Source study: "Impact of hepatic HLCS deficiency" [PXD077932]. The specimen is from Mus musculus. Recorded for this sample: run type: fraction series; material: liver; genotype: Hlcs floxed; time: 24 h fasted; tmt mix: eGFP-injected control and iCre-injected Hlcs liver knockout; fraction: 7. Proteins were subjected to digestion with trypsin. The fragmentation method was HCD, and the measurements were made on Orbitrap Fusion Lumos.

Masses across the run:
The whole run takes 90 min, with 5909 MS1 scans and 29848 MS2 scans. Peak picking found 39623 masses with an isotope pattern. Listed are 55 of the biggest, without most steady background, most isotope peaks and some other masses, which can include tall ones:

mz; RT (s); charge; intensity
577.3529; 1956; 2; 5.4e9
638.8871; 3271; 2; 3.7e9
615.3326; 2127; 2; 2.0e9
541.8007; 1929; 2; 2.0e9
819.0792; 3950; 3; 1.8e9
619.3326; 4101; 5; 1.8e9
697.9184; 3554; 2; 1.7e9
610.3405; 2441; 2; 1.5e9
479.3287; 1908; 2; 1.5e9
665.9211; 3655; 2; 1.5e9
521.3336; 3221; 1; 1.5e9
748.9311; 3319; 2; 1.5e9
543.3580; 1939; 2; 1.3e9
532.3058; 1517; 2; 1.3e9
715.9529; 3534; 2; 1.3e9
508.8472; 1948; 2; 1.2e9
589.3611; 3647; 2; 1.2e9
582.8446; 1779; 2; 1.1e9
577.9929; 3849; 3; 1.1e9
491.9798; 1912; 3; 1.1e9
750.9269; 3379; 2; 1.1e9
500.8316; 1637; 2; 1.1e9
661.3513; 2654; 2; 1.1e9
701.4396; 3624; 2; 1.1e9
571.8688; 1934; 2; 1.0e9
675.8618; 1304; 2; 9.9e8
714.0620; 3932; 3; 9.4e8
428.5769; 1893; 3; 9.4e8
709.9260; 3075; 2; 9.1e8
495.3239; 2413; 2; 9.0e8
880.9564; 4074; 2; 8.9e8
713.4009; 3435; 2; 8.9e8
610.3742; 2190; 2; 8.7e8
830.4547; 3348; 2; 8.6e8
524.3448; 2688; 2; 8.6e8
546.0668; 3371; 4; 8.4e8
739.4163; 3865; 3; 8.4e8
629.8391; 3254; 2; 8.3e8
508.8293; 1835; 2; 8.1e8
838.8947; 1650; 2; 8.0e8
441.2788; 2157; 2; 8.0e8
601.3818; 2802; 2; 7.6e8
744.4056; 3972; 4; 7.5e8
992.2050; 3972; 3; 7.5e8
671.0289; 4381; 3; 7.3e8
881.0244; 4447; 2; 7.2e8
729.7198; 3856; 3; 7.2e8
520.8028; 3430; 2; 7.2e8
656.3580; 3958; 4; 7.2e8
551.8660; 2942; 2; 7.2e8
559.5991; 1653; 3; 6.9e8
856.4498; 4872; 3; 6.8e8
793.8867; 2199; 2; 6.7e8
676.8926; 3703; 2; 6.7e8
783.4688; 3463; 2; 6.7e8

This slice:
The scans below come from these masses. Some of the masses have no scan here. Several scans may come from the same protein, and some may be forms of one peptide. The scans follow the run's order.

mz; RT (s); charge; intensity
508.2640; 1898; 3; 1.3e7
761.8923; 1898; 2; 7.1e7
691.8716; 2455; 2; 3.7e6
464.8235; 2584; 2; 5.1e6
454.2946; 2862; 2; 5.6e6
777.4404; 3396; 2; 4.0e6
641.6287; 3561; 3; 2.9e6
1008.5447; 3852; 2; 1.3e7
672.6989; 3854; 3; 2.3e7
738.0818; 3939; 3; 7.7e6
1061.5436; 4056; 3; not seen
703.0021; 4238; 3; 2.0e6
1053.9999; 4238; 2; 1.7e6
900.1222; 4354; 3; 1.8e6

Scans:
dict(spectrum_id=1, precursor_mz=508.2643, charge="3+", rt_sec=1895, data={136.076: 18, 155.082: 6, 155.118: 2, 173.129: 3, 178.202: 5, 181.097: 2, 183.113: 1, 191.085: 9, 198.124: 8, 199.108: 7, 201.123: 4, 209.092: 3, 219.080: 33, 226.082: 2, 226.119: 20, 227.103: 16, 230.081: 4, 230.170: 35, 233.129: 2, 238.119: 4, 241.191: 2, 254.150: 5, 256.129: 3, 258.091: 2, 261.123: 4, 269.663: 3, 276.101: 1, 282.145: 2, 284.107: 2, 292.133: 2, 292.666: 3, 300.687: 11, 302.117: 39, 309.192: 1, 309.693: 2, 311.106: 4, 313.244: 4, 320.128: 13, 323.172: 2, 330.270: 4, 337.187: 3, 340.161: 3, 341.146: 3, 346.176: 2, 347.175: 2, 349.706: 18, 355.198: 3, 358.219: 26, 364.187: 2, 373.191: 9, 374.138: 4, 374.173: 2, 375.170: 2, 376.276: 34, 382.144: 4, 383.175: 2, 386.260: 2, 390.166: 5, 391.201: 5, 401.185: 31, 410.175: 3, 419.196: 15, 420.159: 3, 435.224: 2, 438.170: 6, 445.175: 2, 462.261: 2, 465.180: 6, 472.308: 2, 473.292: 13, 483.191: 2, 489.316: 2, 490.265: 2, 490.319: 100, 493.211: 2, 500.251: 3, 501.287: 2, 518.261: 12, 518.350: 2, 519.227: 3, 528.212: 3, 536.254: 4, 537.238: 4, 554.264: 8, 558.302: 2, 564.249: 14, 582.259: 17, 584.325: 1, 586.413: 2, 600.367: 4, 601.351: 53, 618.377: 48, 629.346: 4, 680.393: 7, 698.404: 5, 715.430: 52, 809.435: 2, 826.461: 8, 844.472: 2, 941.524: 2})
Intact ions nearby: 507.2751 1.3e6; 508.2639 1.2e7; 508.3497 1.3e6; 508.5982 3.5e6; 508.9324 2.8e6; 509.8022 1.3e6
Ranking: {"M(+15.99)ATVYPEPQNK(+229.16)": 0.99}
Ion assignments: 376.276 = y1, 490.319 = y2, 618.377 = y3, 309.693 = y3++, 715.430 = y4, 358.219 = y4++, 844.472 = y5, 941.524 = y6, 219.080 = b2, 320.128 = b3, 419.196 = b4, 582.259 = b5, 472.308 = y2-H2O, 473.292 = y2-NH3, 600.367 = y3-H2O, 601.351 = y3-NH3, 698.404 = y4-NH3, 349.706 = y4-NH3++, 826.461 = y5-H2O, 462.261 = y6-H2O++, 155.082 = b2-CH4SO, 256.129 = b3-CH4SO, 302.117 = b3-H2O, 355.198 = b4-CH4SO, 401.185 = b4-H2O, 518.261 = b5-CH4SO, 564.249 = b5-H2O, 191.085 = a2, 292.133 = a3, 391.201 = a4, 554.264 = a5, 173.129 = int(TV-CO), 183.113 = int(TV-H2O), 198.124 = int(PQ-CO), 199.108 = int(PE-CO), 201.123 = int(TV), 209.092 = int(PE-H2O), 226.119 = int(PQ), 227.103 = int(PE), 233.129 = int(YP-CO), 261.123 = int(YP), 340.161 = int(PQN), 346.176 = int(TVY-H2O), 364.187 = int(TVY), 390.166 = int(YPE), 435.224 = int(ATVY), 136.076 = immonium Y, 230.170 = cleaved tag

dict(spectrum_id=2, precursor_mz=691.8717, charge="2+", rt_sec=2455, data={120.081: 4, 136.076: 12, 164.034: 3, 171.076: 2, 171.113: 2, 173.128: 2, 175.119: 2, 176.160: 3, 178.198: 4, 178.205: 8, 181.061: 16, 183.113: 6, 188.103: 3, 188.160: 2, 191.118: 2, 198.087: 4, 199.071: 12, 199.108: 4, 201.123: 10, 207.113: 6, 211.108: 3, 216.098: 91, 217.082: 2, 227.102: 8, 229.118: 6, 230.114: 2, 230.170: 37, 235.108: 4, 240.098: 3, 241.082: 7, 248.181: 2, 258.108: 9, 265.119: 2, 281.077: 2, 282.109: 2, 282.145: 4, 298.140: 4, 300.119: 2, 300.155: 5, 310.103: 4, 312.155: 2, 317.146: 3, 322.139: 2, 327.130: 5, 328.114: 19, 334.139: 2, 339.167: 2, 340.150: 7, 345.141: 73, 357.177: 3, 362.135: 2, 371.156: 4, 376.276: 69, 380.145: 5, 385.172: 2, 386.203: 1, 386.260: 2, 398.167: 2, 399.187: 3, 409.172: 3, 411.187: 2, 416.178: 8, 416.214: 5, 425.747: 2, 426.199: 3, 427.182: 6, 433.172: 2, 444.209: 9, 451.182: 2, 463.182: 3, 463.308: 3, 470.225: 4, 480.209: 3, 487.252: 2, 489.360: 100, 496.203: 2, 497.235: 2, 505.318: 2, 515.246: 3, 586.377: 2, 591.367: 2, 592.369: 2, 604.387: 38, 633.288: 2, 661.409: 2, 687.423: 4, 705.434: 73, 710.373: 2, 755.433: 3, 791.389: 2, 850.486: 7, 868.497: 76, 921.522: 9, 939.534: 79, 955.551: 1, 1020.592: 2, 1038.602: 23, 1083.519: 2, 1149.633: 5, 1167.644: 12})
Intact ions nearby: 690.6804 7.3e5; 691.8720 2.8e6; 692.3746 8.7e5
Ranking: {"SQEVAYTDIK(+229.16)": 0.99}
Ion assignments: 376.276 = y1, 489.360 = y2, 604.387 = y3, 705.434 = y4, 868.497 = y5, 939.534 = y6, 1038.602 = y7, 1167.644 = y8, 216.098 = b2, 345.141 = b3, 444.209 = b4, 515.246 = b5, 586.377 = y3-H2O, 687.423 = y4-H2O, 850.486 = y5-H2O, 425.747 = y5-H2O++, 921.522 = y6-H2O, 1020.592 = y7-H2O, 1149.633 = y8-H2O, 198.087 = b2-H2O, 199.071 = b2-NH3, 327.130 = b3-H2O, 328.114 = b3-NH3, 426.199 = b4-H2O, 427.182 = b4-NH3, 497.235 = b5-H2O, 188.103 = a2, 317.146 = a3, 416.214 = a4, 487.252 = a5, 171.113 = int(VA), 201.123 = int(EV-CO), 207.113 = int(AY-CO), 211.108 = int(EV-H2O), 217.082 = int(TD), 229.118 = int(EV), 230.114 = int(QE-CO), 235.108 = int(AY), 240.098 = int(QE-H2O), 258.108 = int(QE), 265.119 = int(YT), 282.145 = int(EVA-H2O), 300.155 = int(EVA), 339.167 = int(QEV-H2O), 357.177 = int(QEV), 362.135 = int(YTD-H2O), 380.145 = int(YTD), 451.182 = int(AYTD), 136.076 = immonium Y, 230.170 = cleaved tag

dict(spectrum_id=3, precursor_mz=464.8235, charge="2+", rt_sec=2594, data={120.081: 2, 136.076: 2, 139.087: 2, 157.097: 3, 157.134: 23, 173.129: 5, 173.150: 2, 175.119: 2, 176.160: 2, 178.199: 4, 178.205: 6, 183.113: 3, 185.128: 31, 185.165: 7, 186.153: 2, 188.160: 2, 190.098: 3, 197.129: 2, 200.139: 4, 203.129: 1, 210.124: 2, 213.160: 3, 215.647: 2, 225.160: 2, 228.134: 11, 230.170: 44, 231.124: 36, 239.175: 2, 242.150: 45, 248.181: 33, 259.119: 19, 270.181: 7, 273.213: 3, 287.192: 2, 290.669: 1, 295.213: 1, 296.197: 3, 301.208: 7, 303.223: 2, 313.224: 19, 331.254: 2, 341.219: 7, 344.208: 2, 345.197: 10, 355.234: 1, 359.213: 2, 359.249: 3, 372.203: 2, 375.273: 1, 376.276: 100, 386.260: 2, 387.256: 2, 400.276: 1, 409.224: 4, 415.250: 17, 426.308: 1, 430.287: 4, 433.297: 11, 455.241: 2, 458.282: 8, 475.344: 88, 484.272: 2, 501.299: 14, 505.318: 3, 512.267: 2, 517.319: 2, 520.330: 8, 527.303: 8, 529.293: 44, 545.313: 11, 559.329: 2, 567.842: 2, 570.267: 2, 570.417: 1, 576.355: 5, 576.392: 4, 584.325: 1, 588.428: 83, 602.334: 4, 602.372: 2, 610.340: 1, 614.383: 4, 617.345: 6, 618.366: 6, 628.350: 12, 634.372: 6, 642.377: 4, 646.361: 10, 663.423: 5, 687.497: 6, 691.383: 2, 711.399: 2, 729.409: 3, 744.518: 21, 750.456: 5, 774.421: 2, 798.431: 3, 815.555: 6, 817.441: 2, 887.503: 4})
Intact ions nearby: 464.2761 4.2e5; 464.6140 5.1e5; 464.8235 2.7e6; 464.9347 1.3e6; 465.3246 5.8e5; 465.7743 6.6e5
Ranking: {"LAGVLVK(+229.16)": 0.98}
Ion assignments: 376.276 = y1, 475.344 = y2, 588.428 = y3, 687.497 = y4, 744.518 = y5, 815.555 = y6, 185.128 = b2, 242.150 = b3, 341.219 = b4, 359.249 = y1-NH3, 570.417 = y3-H2O, 157.134 = a2, 313.224 = a4, 157.097 = int(GV), 185.165 = int(VL-CO), 213.160 = int(VL), 228.134 = int(AGV), 270.181 = int(GVL), 230.170 = cleaved tag

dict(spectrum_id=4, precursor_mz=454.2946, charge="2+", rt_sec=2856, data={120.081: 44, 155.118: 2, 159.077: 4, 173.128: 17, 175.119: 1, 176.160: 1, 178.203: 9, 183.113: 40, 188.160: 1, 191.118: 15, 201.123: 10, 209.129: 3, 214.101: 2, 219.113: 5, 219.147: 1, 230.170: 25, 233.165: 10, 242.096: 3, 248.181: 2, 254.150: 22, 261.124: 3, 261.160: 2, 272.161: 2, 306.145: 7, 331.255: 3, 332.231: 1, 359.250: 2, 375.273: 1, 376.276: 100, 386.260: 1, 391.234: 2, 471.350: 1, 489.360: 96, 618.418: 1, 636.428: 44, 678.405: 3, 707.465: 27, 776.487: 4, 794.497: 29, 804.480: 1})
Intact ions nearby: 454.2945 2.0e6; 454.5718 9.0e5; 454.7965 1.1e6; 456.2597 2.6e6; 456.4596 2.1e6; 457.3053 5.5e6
Ranking: not identified

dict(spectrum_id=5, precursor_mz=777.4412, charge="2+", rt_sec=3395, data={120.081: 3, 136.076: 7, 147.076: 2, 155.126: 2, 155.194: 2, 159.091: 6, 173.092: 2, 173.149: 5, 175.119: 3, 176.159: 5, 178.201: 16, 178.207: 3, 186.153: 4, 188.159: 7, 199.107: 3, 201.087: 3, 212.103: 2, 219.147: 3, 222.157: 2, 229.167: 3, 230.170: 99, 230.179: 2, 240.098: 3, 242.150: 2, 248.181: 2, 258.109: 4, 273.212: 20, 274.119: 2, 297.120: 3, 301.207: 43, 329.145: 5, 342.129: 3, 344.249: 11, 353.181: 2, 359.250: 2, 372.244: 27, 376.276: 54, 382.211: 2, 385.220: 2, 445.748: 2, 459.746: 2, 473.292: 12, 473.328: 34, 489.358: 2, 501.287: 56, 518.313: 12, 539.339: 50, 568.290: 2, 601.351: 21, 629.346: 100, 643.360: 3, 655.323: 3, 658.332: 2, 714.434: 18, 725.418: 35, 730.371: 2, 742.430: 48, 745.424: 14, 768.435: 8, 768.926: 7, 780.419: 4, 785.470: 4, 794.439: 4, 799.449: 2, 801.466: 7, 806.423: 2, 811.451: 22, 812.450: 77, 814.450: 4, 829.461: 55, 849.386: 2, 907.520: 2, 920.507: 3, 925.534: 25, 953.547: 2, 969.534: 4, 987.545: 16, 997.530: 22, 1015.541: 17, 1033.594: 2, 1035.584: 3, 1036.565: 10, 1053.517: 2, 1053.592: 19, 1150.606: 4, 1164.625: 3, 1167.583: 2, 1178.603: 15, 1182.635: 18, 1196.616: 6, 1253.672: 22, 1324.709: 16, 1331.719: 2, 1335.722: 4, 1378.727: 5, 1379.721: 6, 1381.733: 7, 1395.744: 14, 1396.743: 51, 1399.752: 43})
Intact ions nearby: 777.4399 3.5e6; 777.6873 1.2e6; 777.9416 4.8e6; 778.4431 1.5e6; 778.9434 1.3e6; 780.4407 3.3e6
Ranking: {"(+229.16)-AAEQISWYK(+229.16)": 0.99}
Ion assignments: 376.276 = y1, 539.339 = y2, 725.418 = y3, 812.450 = y4, 925.534 = y5, 1053.592 = y6, 1182.635 = y7, 1253.672 = y8, 301.207 = b1, 372.244 = b2, 501.287 = b3, 629.346 = b4, 742.430 = b5, 829.461 = b6, 1015.541 = b7, 1178.603 = b8, 359.250 = y1-NH3, 794.439 = y4-H2O, 907.520 = y5-H2O, 1035.584 = y6-H2O, 1036.565 = y6-NH3, 1164.625 = y7-H2O, 811.451 = b6-H2O, 997.530 = b7-H2O, 273.212 = a1, 344.249 = a2, 473.292 = a3, 601.351 = a4, 714.434 = a5, 801.466 = a6, 987.545 = a7, 1150.606 = a8, 768.435 = prec-H2O++, 768.926 = prec-NH3++, 173.092 = int(AE-CO), 201.087 = int(AE), 240.098 = int(EQ-H2O), 242.150 = int(QI), 258.109 = int(EQ), 274.119 = int(SW), 329.145 = int(AEQ), 136.076 = immonium Y, 159.091 = immonium W, 230.170 = cleaved tag

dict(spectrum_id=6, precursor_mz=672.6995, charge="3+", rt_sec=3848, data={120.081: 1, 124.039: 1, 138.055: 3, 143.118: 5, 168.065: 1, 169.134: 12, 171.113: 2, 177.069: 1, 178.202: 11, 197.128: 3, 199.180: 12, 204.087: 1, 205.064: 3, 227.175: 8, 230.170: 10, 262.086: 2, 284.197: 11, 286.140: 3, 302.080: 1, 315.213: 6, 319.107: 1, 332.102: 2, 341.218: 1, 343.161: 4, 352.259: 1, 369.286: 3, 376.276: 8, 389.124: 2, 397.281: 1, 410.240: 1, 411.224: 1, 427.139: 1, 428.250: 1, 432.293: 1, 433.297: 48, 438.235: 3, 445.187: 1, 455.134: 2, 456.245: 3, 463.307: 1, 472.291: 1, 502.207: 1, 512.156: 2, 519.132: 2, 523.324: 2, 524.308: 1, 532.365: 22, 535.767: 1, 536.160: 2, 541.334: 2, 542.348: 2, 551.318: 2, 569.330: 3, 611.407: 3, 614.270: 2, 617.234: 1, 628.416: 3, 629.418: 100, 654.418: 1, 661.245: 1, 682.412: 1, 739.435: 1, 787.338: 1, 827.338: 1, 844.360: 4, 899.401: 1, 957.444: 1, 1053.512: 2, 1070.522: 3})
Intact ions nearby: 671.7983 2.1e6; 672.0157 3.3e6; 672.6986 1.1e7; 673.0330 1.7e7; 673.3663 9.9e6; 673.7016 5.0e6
Ranking: {"ILGLGDLGC(+57.02)NGM(+15.99)GIPVGK(+229.16)": 0.99}
Ion assignments: 376.276 = y1, 433.297 = y2, 532.365 = y3, 629.418 = y4, 315.213 = y4++, 227.175 = b2, 284.197 = b3, 397.281 = b4, 569.330 = b6, 682.412 = b7, 739.435 = b8, 1070.522 = b11, 611.407 = y4-H2O, 551.318 = b6-H2O, 1053.512 = b11-NH3, 199.180 = a2, 369.286 = a4, 541.334 = a6, 654.418 = a7, 143.118 = int(LG-CO), 169.134 = int(PV-CO), 171.113 = int(LG), 177.069 = int(GM(+15.99)-CO), 197.128 = int(PV), 205.064 = int(GM(+15.99)), 262.086 = int(GM(+15.99)G), 286.140 = int(LGD), 319.107 = int(NGM(+15.99)), 332.102 = int(GC(+57.02)N), 341.218 = int(LGLG), 343.161 = int(GLGD), 389.124 = int(GC(+57.02)NG), 445.187 = int(LGC(+57.02)N), 230.170 = cleaved tag

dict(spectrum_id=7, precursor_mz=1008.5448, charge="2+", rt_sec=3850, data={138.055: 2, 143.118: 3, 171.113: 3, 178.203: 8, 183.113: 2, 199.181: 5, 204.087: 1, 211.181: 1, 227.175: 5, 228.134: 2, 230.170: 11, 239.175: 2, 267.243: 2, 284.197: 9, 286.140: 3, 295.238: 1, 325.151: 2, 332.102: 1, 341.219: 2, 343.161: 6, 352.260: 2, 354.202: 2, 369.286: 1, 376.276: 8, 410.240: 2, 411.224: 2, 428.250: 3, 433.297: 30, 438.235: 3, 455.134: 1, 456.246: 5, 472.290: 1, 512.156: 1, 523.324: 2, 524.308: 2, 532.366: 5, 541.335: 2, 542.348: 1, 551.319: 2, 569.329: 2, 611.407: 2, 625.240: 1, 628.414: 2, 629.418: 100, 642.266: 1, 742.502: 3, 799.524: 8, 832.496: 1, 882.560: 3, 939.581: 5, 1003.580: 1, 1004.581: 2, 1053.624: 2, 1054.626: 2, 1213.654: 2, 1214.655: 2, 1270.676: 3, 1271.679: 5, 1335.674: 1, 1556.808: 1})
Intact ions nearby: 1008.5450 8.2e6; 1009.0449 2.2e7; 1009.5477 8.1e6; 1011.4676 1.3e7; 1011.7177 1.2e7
Same neutral mass as scan 6, at another charge and at about the same time. The peaks in common include scan 6's b2, b3, b6, y1, y2, y3 and y4.
Ranking: {"ILGLGDLGC(+57.02)NGM(+15.99)GIPVGK(+229.16)": 0.99}
Ion assignments: 376.276 = y1, 433.297 = y2, 532.366 = y3, 629.418 = y4, 742.502 = y5, 799.524 = y6, 1003.580 = y8, 227.175 = b2, 284.197 = b3, 569.329 = b6, 611.407 = y4-H2O, 882.560 = y7-CH4SO, 939.581 = y8-CH4SO, 1053.624 = y9-CH4SO, 1213.654 = y10-CH4SO, 1270.676 = y11-CH4SO, 551.319 = b6-H2O, 199.181 = a2, 541.335 = a6, 143.118 = int(LG-CO), 171.113 = int(LG), 228.134 = int(GLG), 286.140 = int(LGD), 332.102 = int(GC(+57.02)N), 341.219 = int(LGLG), 343.161 = int(GLGD), 230.170 = cleaved tag, 1214.655 = y10-CH4SO isotope

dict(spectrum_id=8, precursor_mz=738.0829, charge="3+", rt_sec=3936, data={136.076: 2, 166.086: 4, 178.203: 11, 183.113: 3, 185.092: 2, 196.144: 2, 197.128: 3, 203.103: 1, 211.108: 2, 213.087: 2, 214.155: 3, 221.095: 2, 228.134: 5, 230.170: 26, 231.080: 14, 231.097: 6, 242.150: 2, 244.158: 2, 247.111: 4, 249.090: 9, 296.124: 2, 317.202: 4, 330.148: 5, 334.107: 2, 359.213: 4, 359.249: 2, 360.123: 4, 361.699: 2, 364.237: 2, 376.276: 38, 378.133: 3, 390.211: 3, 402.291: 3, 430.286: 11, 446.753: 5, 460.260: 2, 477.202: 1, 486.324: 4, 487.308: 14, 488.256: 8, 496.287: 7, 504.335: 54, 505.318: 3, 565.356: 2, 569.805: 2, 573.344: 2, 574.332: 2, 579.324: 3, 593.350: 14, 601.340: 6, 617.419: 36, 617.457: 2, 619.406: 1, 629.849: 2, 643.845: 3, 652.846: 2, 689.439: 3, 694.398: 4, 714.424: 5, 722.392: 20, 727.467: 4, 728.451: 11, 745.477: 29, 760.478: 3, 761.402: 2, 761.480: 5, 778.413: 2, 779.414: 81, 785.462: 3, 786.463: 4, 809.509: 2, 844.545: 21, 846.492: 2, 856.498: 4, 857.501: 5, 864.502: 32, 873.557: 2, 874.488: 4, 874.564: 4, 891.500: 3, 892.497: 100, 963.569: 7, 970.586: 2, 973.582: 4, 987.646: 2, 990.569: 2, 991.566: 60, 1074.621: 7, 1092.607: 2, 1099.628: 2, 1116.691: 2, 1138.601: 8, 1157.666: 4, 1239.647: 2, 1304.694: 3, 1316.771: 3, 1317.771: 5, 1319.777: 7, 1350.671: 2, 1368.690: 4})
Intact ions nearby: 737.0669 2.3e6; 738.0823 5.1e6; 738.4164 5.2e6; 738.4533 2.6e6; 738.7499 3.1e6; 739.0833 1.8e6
Ranking: {"(+229.16)-SLYEGLVM(+15.99)TEVQIQK(+229.16)": 0.99}
Ion assignments: 376.276 = y1, 504.335 = y2, 617.419 = y3, 745.477 = y4, 844.545 = y5, 973.582 = y6, 317.202 = b1, 430.286 = b2, 593.350 = b3, 722.392 = b4, 779.414 = b5, 892.497 = b6, 991.566 = b7, 1138.601 = b8, 1239.647 = b9, 1368.690 = b10, 359.249 = y1-NH3, 486.324 = y2-H2O, 487.308 = y2-NH3, 244.158 = y2-NH3++, 727.467 = y4-H2O, 728.451 = y4-NH3, 1157.666 = y8-CH4SO, 761.402 = b5-H2O, 874.488 = b6-H2O, 1304.694 = b10-CH4SO, 1350.671 = b10-H2O, 402.291 = a2, 565.356 = a3, 694.398 = a4, 864.502 = a6, 963.569 = a7, 203.103 = int(TE-CO), 213.087 = int(TE-H2O), 214.155 = int(QI-CO), 221.095 = int(M(+15.99)T-CO), 228.134 = int(VQ), 231.080 = int(M(+15.99)T-H2O), 231.097 = int(TE), 242.150 = int(QI), 247.111 = int(VM(+15.99)), 249.090 = int(M(+15.99)T), 360.123 = int(M(+15.99)TE-H2O), 378.133 = int(M(+15.99)TE), 477.202 = int(VM(+15.99)TE), 136.076 = immonium Y, 230.170 = cleaved tag
Likely co-fragmented peptide: (+229.16)-EEILAALEK(+229.16) [z=2] - 488.256 = b2, 505.318 = y2, 601.340 = b3, 689.439 = y4, 714.424 = b4, 760.478 = y5, 785.462 = b5, 856.498 = b6, 873.557 = y6

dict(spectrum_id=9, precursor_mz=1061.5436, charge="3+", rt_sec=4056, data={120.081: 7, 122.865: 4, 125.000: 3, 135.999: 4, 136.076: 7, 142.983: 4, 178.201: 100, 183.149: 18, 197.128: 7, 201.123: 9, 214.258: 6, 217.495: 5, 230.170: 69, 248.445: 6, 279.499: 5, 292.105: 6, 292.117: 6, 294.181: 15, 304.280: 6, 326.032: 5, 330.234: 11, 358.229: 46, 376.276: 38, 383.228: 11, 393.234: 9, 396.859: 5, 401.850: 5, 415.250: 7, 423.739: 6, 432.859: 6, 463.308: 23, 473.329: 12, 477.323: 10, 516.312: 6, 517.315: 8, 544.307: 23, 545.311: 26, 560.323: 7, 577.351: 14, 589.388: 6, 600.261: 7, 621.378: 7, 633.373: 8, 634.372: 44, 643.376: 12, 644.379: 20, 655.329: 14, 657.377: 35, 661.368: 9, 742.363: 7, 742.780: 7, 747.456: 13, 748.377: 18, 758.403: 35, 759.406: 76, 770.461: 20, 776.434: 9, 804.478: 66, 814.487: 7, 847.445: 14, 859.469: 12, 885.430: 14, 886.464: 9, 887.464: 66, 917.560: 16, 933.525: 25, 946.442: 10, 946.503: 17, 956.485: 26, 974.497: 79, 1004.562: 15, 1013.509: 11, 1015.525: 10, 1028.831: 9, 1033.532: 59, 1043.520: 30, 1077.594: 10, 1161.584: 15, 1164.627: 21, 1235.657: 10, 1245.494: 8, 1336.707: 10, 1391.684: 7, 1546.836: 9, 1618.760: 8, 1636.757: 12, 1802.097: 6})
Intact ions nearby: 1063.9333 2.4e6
Ranking: {"VPVLDHWWQTETGSPITASC(+57.02)IGLGNSK(+229.16)": 0.99}
Ion assignments: 376.276 = y1, 463.308 = y2, 577.351 = y3, 634.372 = y4, 747.456 = y5, 804.478 = y6, 917.560 = y7, 1077.594 = y8, 1164.627 = y9, 1235.657 = y10, 1336.707 = y11, 1546.836 = y13, 197.128 = b2, 661.368 = b6, 847.445 = b7, 1033.532 = b8, 1161.584 = b9, 1391.684 = b11, 1636.757 = b14, 560.323 = y3-NH3, 887.464 = y16-H2O++, 1015.525 = b8-H2O, 1618.760 = b14-H2O, 633.373 = a6, 383.228 = int(PITA), 748.377 = int(PVLDHW), 230.170 = cleaved tag

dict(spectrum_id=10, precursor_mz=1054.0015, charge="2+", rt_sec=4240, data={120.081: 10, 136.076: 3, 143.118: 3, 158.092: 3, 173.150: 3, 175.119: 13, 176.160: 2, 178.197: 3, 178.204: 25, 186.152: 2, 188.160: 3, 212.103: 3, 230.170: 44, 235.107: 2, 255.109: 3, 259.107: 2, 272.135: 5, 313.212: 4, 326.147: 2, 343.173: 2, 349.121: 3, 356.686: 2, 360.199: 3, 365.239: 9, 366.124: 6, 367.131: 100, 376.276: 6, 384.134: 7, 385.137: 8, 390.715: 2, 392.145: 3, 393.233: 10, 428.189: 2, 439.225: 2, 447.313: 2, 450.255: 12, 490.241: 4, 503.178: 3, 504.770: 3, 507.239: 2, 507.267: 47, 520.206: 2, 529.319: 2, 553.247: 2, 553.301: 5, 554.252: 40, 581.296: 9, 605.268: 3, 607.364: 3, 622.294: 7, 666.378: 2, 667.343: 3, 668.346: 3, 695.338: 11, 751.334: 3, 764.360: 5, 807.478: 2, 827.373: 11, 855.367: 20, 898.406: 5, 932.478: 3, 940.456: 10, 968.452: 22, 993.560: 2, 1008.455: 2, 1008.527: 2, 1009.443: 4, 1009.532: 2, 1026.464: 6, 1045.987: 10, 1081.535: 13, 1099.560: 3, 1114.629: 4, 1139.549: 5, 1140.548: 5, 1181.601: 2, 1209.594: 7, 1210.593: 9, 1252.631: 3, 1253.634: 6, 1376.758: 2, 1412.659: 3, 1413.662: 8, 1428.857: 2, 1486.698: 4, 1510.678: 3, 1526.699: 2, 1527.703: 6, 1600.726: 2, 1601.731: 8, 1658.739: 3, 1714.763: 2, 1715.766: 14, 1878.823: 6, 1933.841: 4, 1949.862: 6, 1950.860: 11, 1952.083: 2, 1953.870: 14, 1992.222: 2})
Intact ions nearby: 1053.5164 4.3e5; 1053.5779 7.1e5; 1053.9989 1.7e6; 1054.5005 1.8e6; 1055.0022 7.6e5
Ranking: {"(+229.16)-YGMNC(+57.02)LIQFEDFANR": 0.99}
Ion assignments: 175.119 = y1, 360.199 = y3, 507.267 = y4, 622.294 = y5, 751.334 = y6, 898.406 = y7, 1026.464 = y8, 1139.549 = y9, 1252.631 = y10, 1412.659 = y11, 1526.699 = y12, 1714.763 = y14, 393.233 = b1, 450.255 = b2, 581.296 = b3, 695.338 = b4, 855.367 = b5, 968.452 = b6, 1081.535 = b7, 1209.594 = b8, 1600.726 = b11, 158.092 = y1-NH3, 272.135 = y2-NH3, 343.173 = y3-NH3, 490.241 = y4-NH3, 605.268 = y5-NH3, 1008.455 = y8-H2O, 1009.443 = y8-NH3, 365.239 = a1, 553.301 = a3, 667.343 = a4, 827.373 = a5, 940.456 = a6, 1181.601 = a8, 392.145 = int(FED), 520.206 = int(QFED), 120.081 = immonium F, 136.076 = immonium Y, 230.170 = cleaved tag, 1140.548 = y9 isotope, 1210.593 = b8 isotope

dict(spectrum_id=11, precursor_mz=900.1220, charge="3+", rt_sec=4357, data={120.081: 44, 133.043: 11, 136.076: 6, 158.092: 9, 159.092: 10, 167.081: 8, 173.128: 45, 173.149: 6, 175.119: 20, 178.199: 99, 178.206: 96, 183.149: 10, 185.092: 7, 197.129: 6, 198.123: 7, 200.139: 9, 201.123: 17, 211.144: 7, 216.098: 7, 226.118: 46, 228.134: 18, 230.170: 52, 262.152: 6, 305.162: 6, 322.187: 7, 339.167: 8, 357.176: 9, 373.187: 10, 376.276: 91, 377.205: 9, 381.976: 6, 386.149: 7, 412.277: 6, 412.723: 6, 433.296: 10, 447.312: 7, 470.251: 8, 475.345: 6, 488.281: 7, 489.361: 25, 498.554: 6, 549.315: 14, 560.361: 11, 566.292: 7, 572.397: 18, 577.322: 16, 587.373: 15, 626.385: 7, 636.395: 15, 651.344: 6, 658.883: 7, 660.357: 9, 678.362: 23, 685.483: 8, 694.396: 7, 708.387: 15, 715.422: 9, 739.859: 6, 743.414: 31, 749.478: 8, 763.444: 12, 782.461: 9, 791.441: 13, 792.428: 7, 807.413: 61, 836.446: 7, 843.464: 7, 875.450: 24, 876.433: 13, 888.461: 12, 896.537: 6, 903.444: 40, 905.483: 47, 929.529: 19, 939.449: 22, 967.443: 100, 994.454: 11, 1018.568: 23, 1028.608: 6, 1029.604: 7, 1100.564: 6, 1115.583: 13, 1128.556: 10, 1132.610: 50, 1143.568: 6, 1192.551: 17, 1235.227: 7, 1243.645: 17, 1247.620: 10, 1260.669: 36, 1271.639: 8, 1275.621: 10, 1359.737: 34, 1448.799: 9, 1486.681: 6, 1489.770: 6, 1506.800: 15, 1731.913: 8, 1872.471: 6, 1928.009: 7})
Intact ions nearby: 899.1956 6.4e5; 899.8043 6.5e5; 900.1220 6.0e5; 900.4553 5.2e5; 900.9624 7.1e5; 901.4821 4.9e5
Ranking: {"(+229.16)-M(+15.99)VTTEC(+57.02)PQFVQNINIENLFR": 0.99}
Ion assignments: 175.119 = y1, 322.187 = y2, 549.315 = y4, 791.441 = y6, 905.483 = y7, 1018.568 = y8, 1132.610 = y9, 1260.669 = y10, 1359.737 = y11, 1506.800 = y12, 1731.913 = y14, 377.205 = b1, 577.322 = b3, 807.413 = b5, 967.443 = b6, 1192.551 = b8, 158.092 = y1-NH3, 305.162 = y2-NH3, 888.461 = y7-NH3, 1115.583 = y9-NH3, 1243.645 = y10-NH3, 1489.770 = y12-NH3, 412.277 = b2-CH4SO, 660.357 = b4-H2O, 743.414 = b5-CH4SO, 903.444 = b6-CH4SO, 1128.556 = b8-CH4SO, 1275.621 = b9-CH4SO, 939.449 = a6, 339.167 = int(NIE-H2O), 357.176 = int(NIE), 373.187 = int(PQF), 386.149 = int(C(+57.02)PQ), 120.081 = immonium F, 133.043 = immonium C(cam), 230.170 = cleaved tag

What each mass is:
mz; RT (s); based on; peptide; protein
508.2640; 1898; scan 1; M(+15.99)ATVYPEPQNK(+229.16); Me1
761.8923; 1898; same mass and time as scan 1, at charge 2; M(+15.99)ATVYPEPQNK(+229.16); Me1
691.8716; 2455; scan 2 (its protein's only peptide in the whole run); SQEVAYTDIK(+229.16); Gsk3a (rests on one peptide)
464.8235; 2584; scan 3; LAGVLVK(+229.16); Acss3 (or a close relative)
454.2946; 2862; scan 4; not assigned; -
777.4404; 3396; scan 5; (+229.16)-AAEQISWYK(+229.16); Acss3
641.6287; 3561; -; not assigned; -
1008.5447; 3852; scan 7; ILGLGDLGC(+57.02)NGM(+15.99)GIPVGK(+229.16); Me1
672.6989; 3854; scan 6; ILGLGDLGC(+57.02)NGM(+15.99)GIPVGK(+229.16); Me1
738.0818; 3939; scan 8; (+229.16)-SLYEGLVM(+15.99)TEVQIQK(+229.16); Grpel1
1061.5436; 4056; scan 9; VPVLDHWWQTETGSPITASC(+57.02)IGLGNSK(+229.16); Acss3
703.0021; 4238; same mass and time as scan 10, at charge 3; (+229.16)-YGMNC(+57.02)LIQFEDFANR; Me1
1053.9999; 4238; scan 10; (+229.16)-YGMNC(+57.02)LIQFEDFANR; Me1
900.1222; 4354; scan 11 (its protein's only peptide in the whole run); (+229.16)-M(+15.99)VTTEC(+57.02)PQFVQNINIENLFR; S100a8 (rests on one peptide)

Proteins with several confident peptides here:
- Scans 1, 6, 7 and 10: 3 peptides of NADP-dependent malic enzyme (Me1, P06801). These scans cover residues 156-173, 236-250 and 526-536 of its 572 residues.
- Scans 3, 5 and 9: 3 peptides of Acyl-CoA synthetase short-chain family member 3, mitochondrial (Acss3, Q14DH7). These scans cover residues 75-83, 151-157 and 437-463 of its 682 residues. 1 of the peptides could also come from a close relative.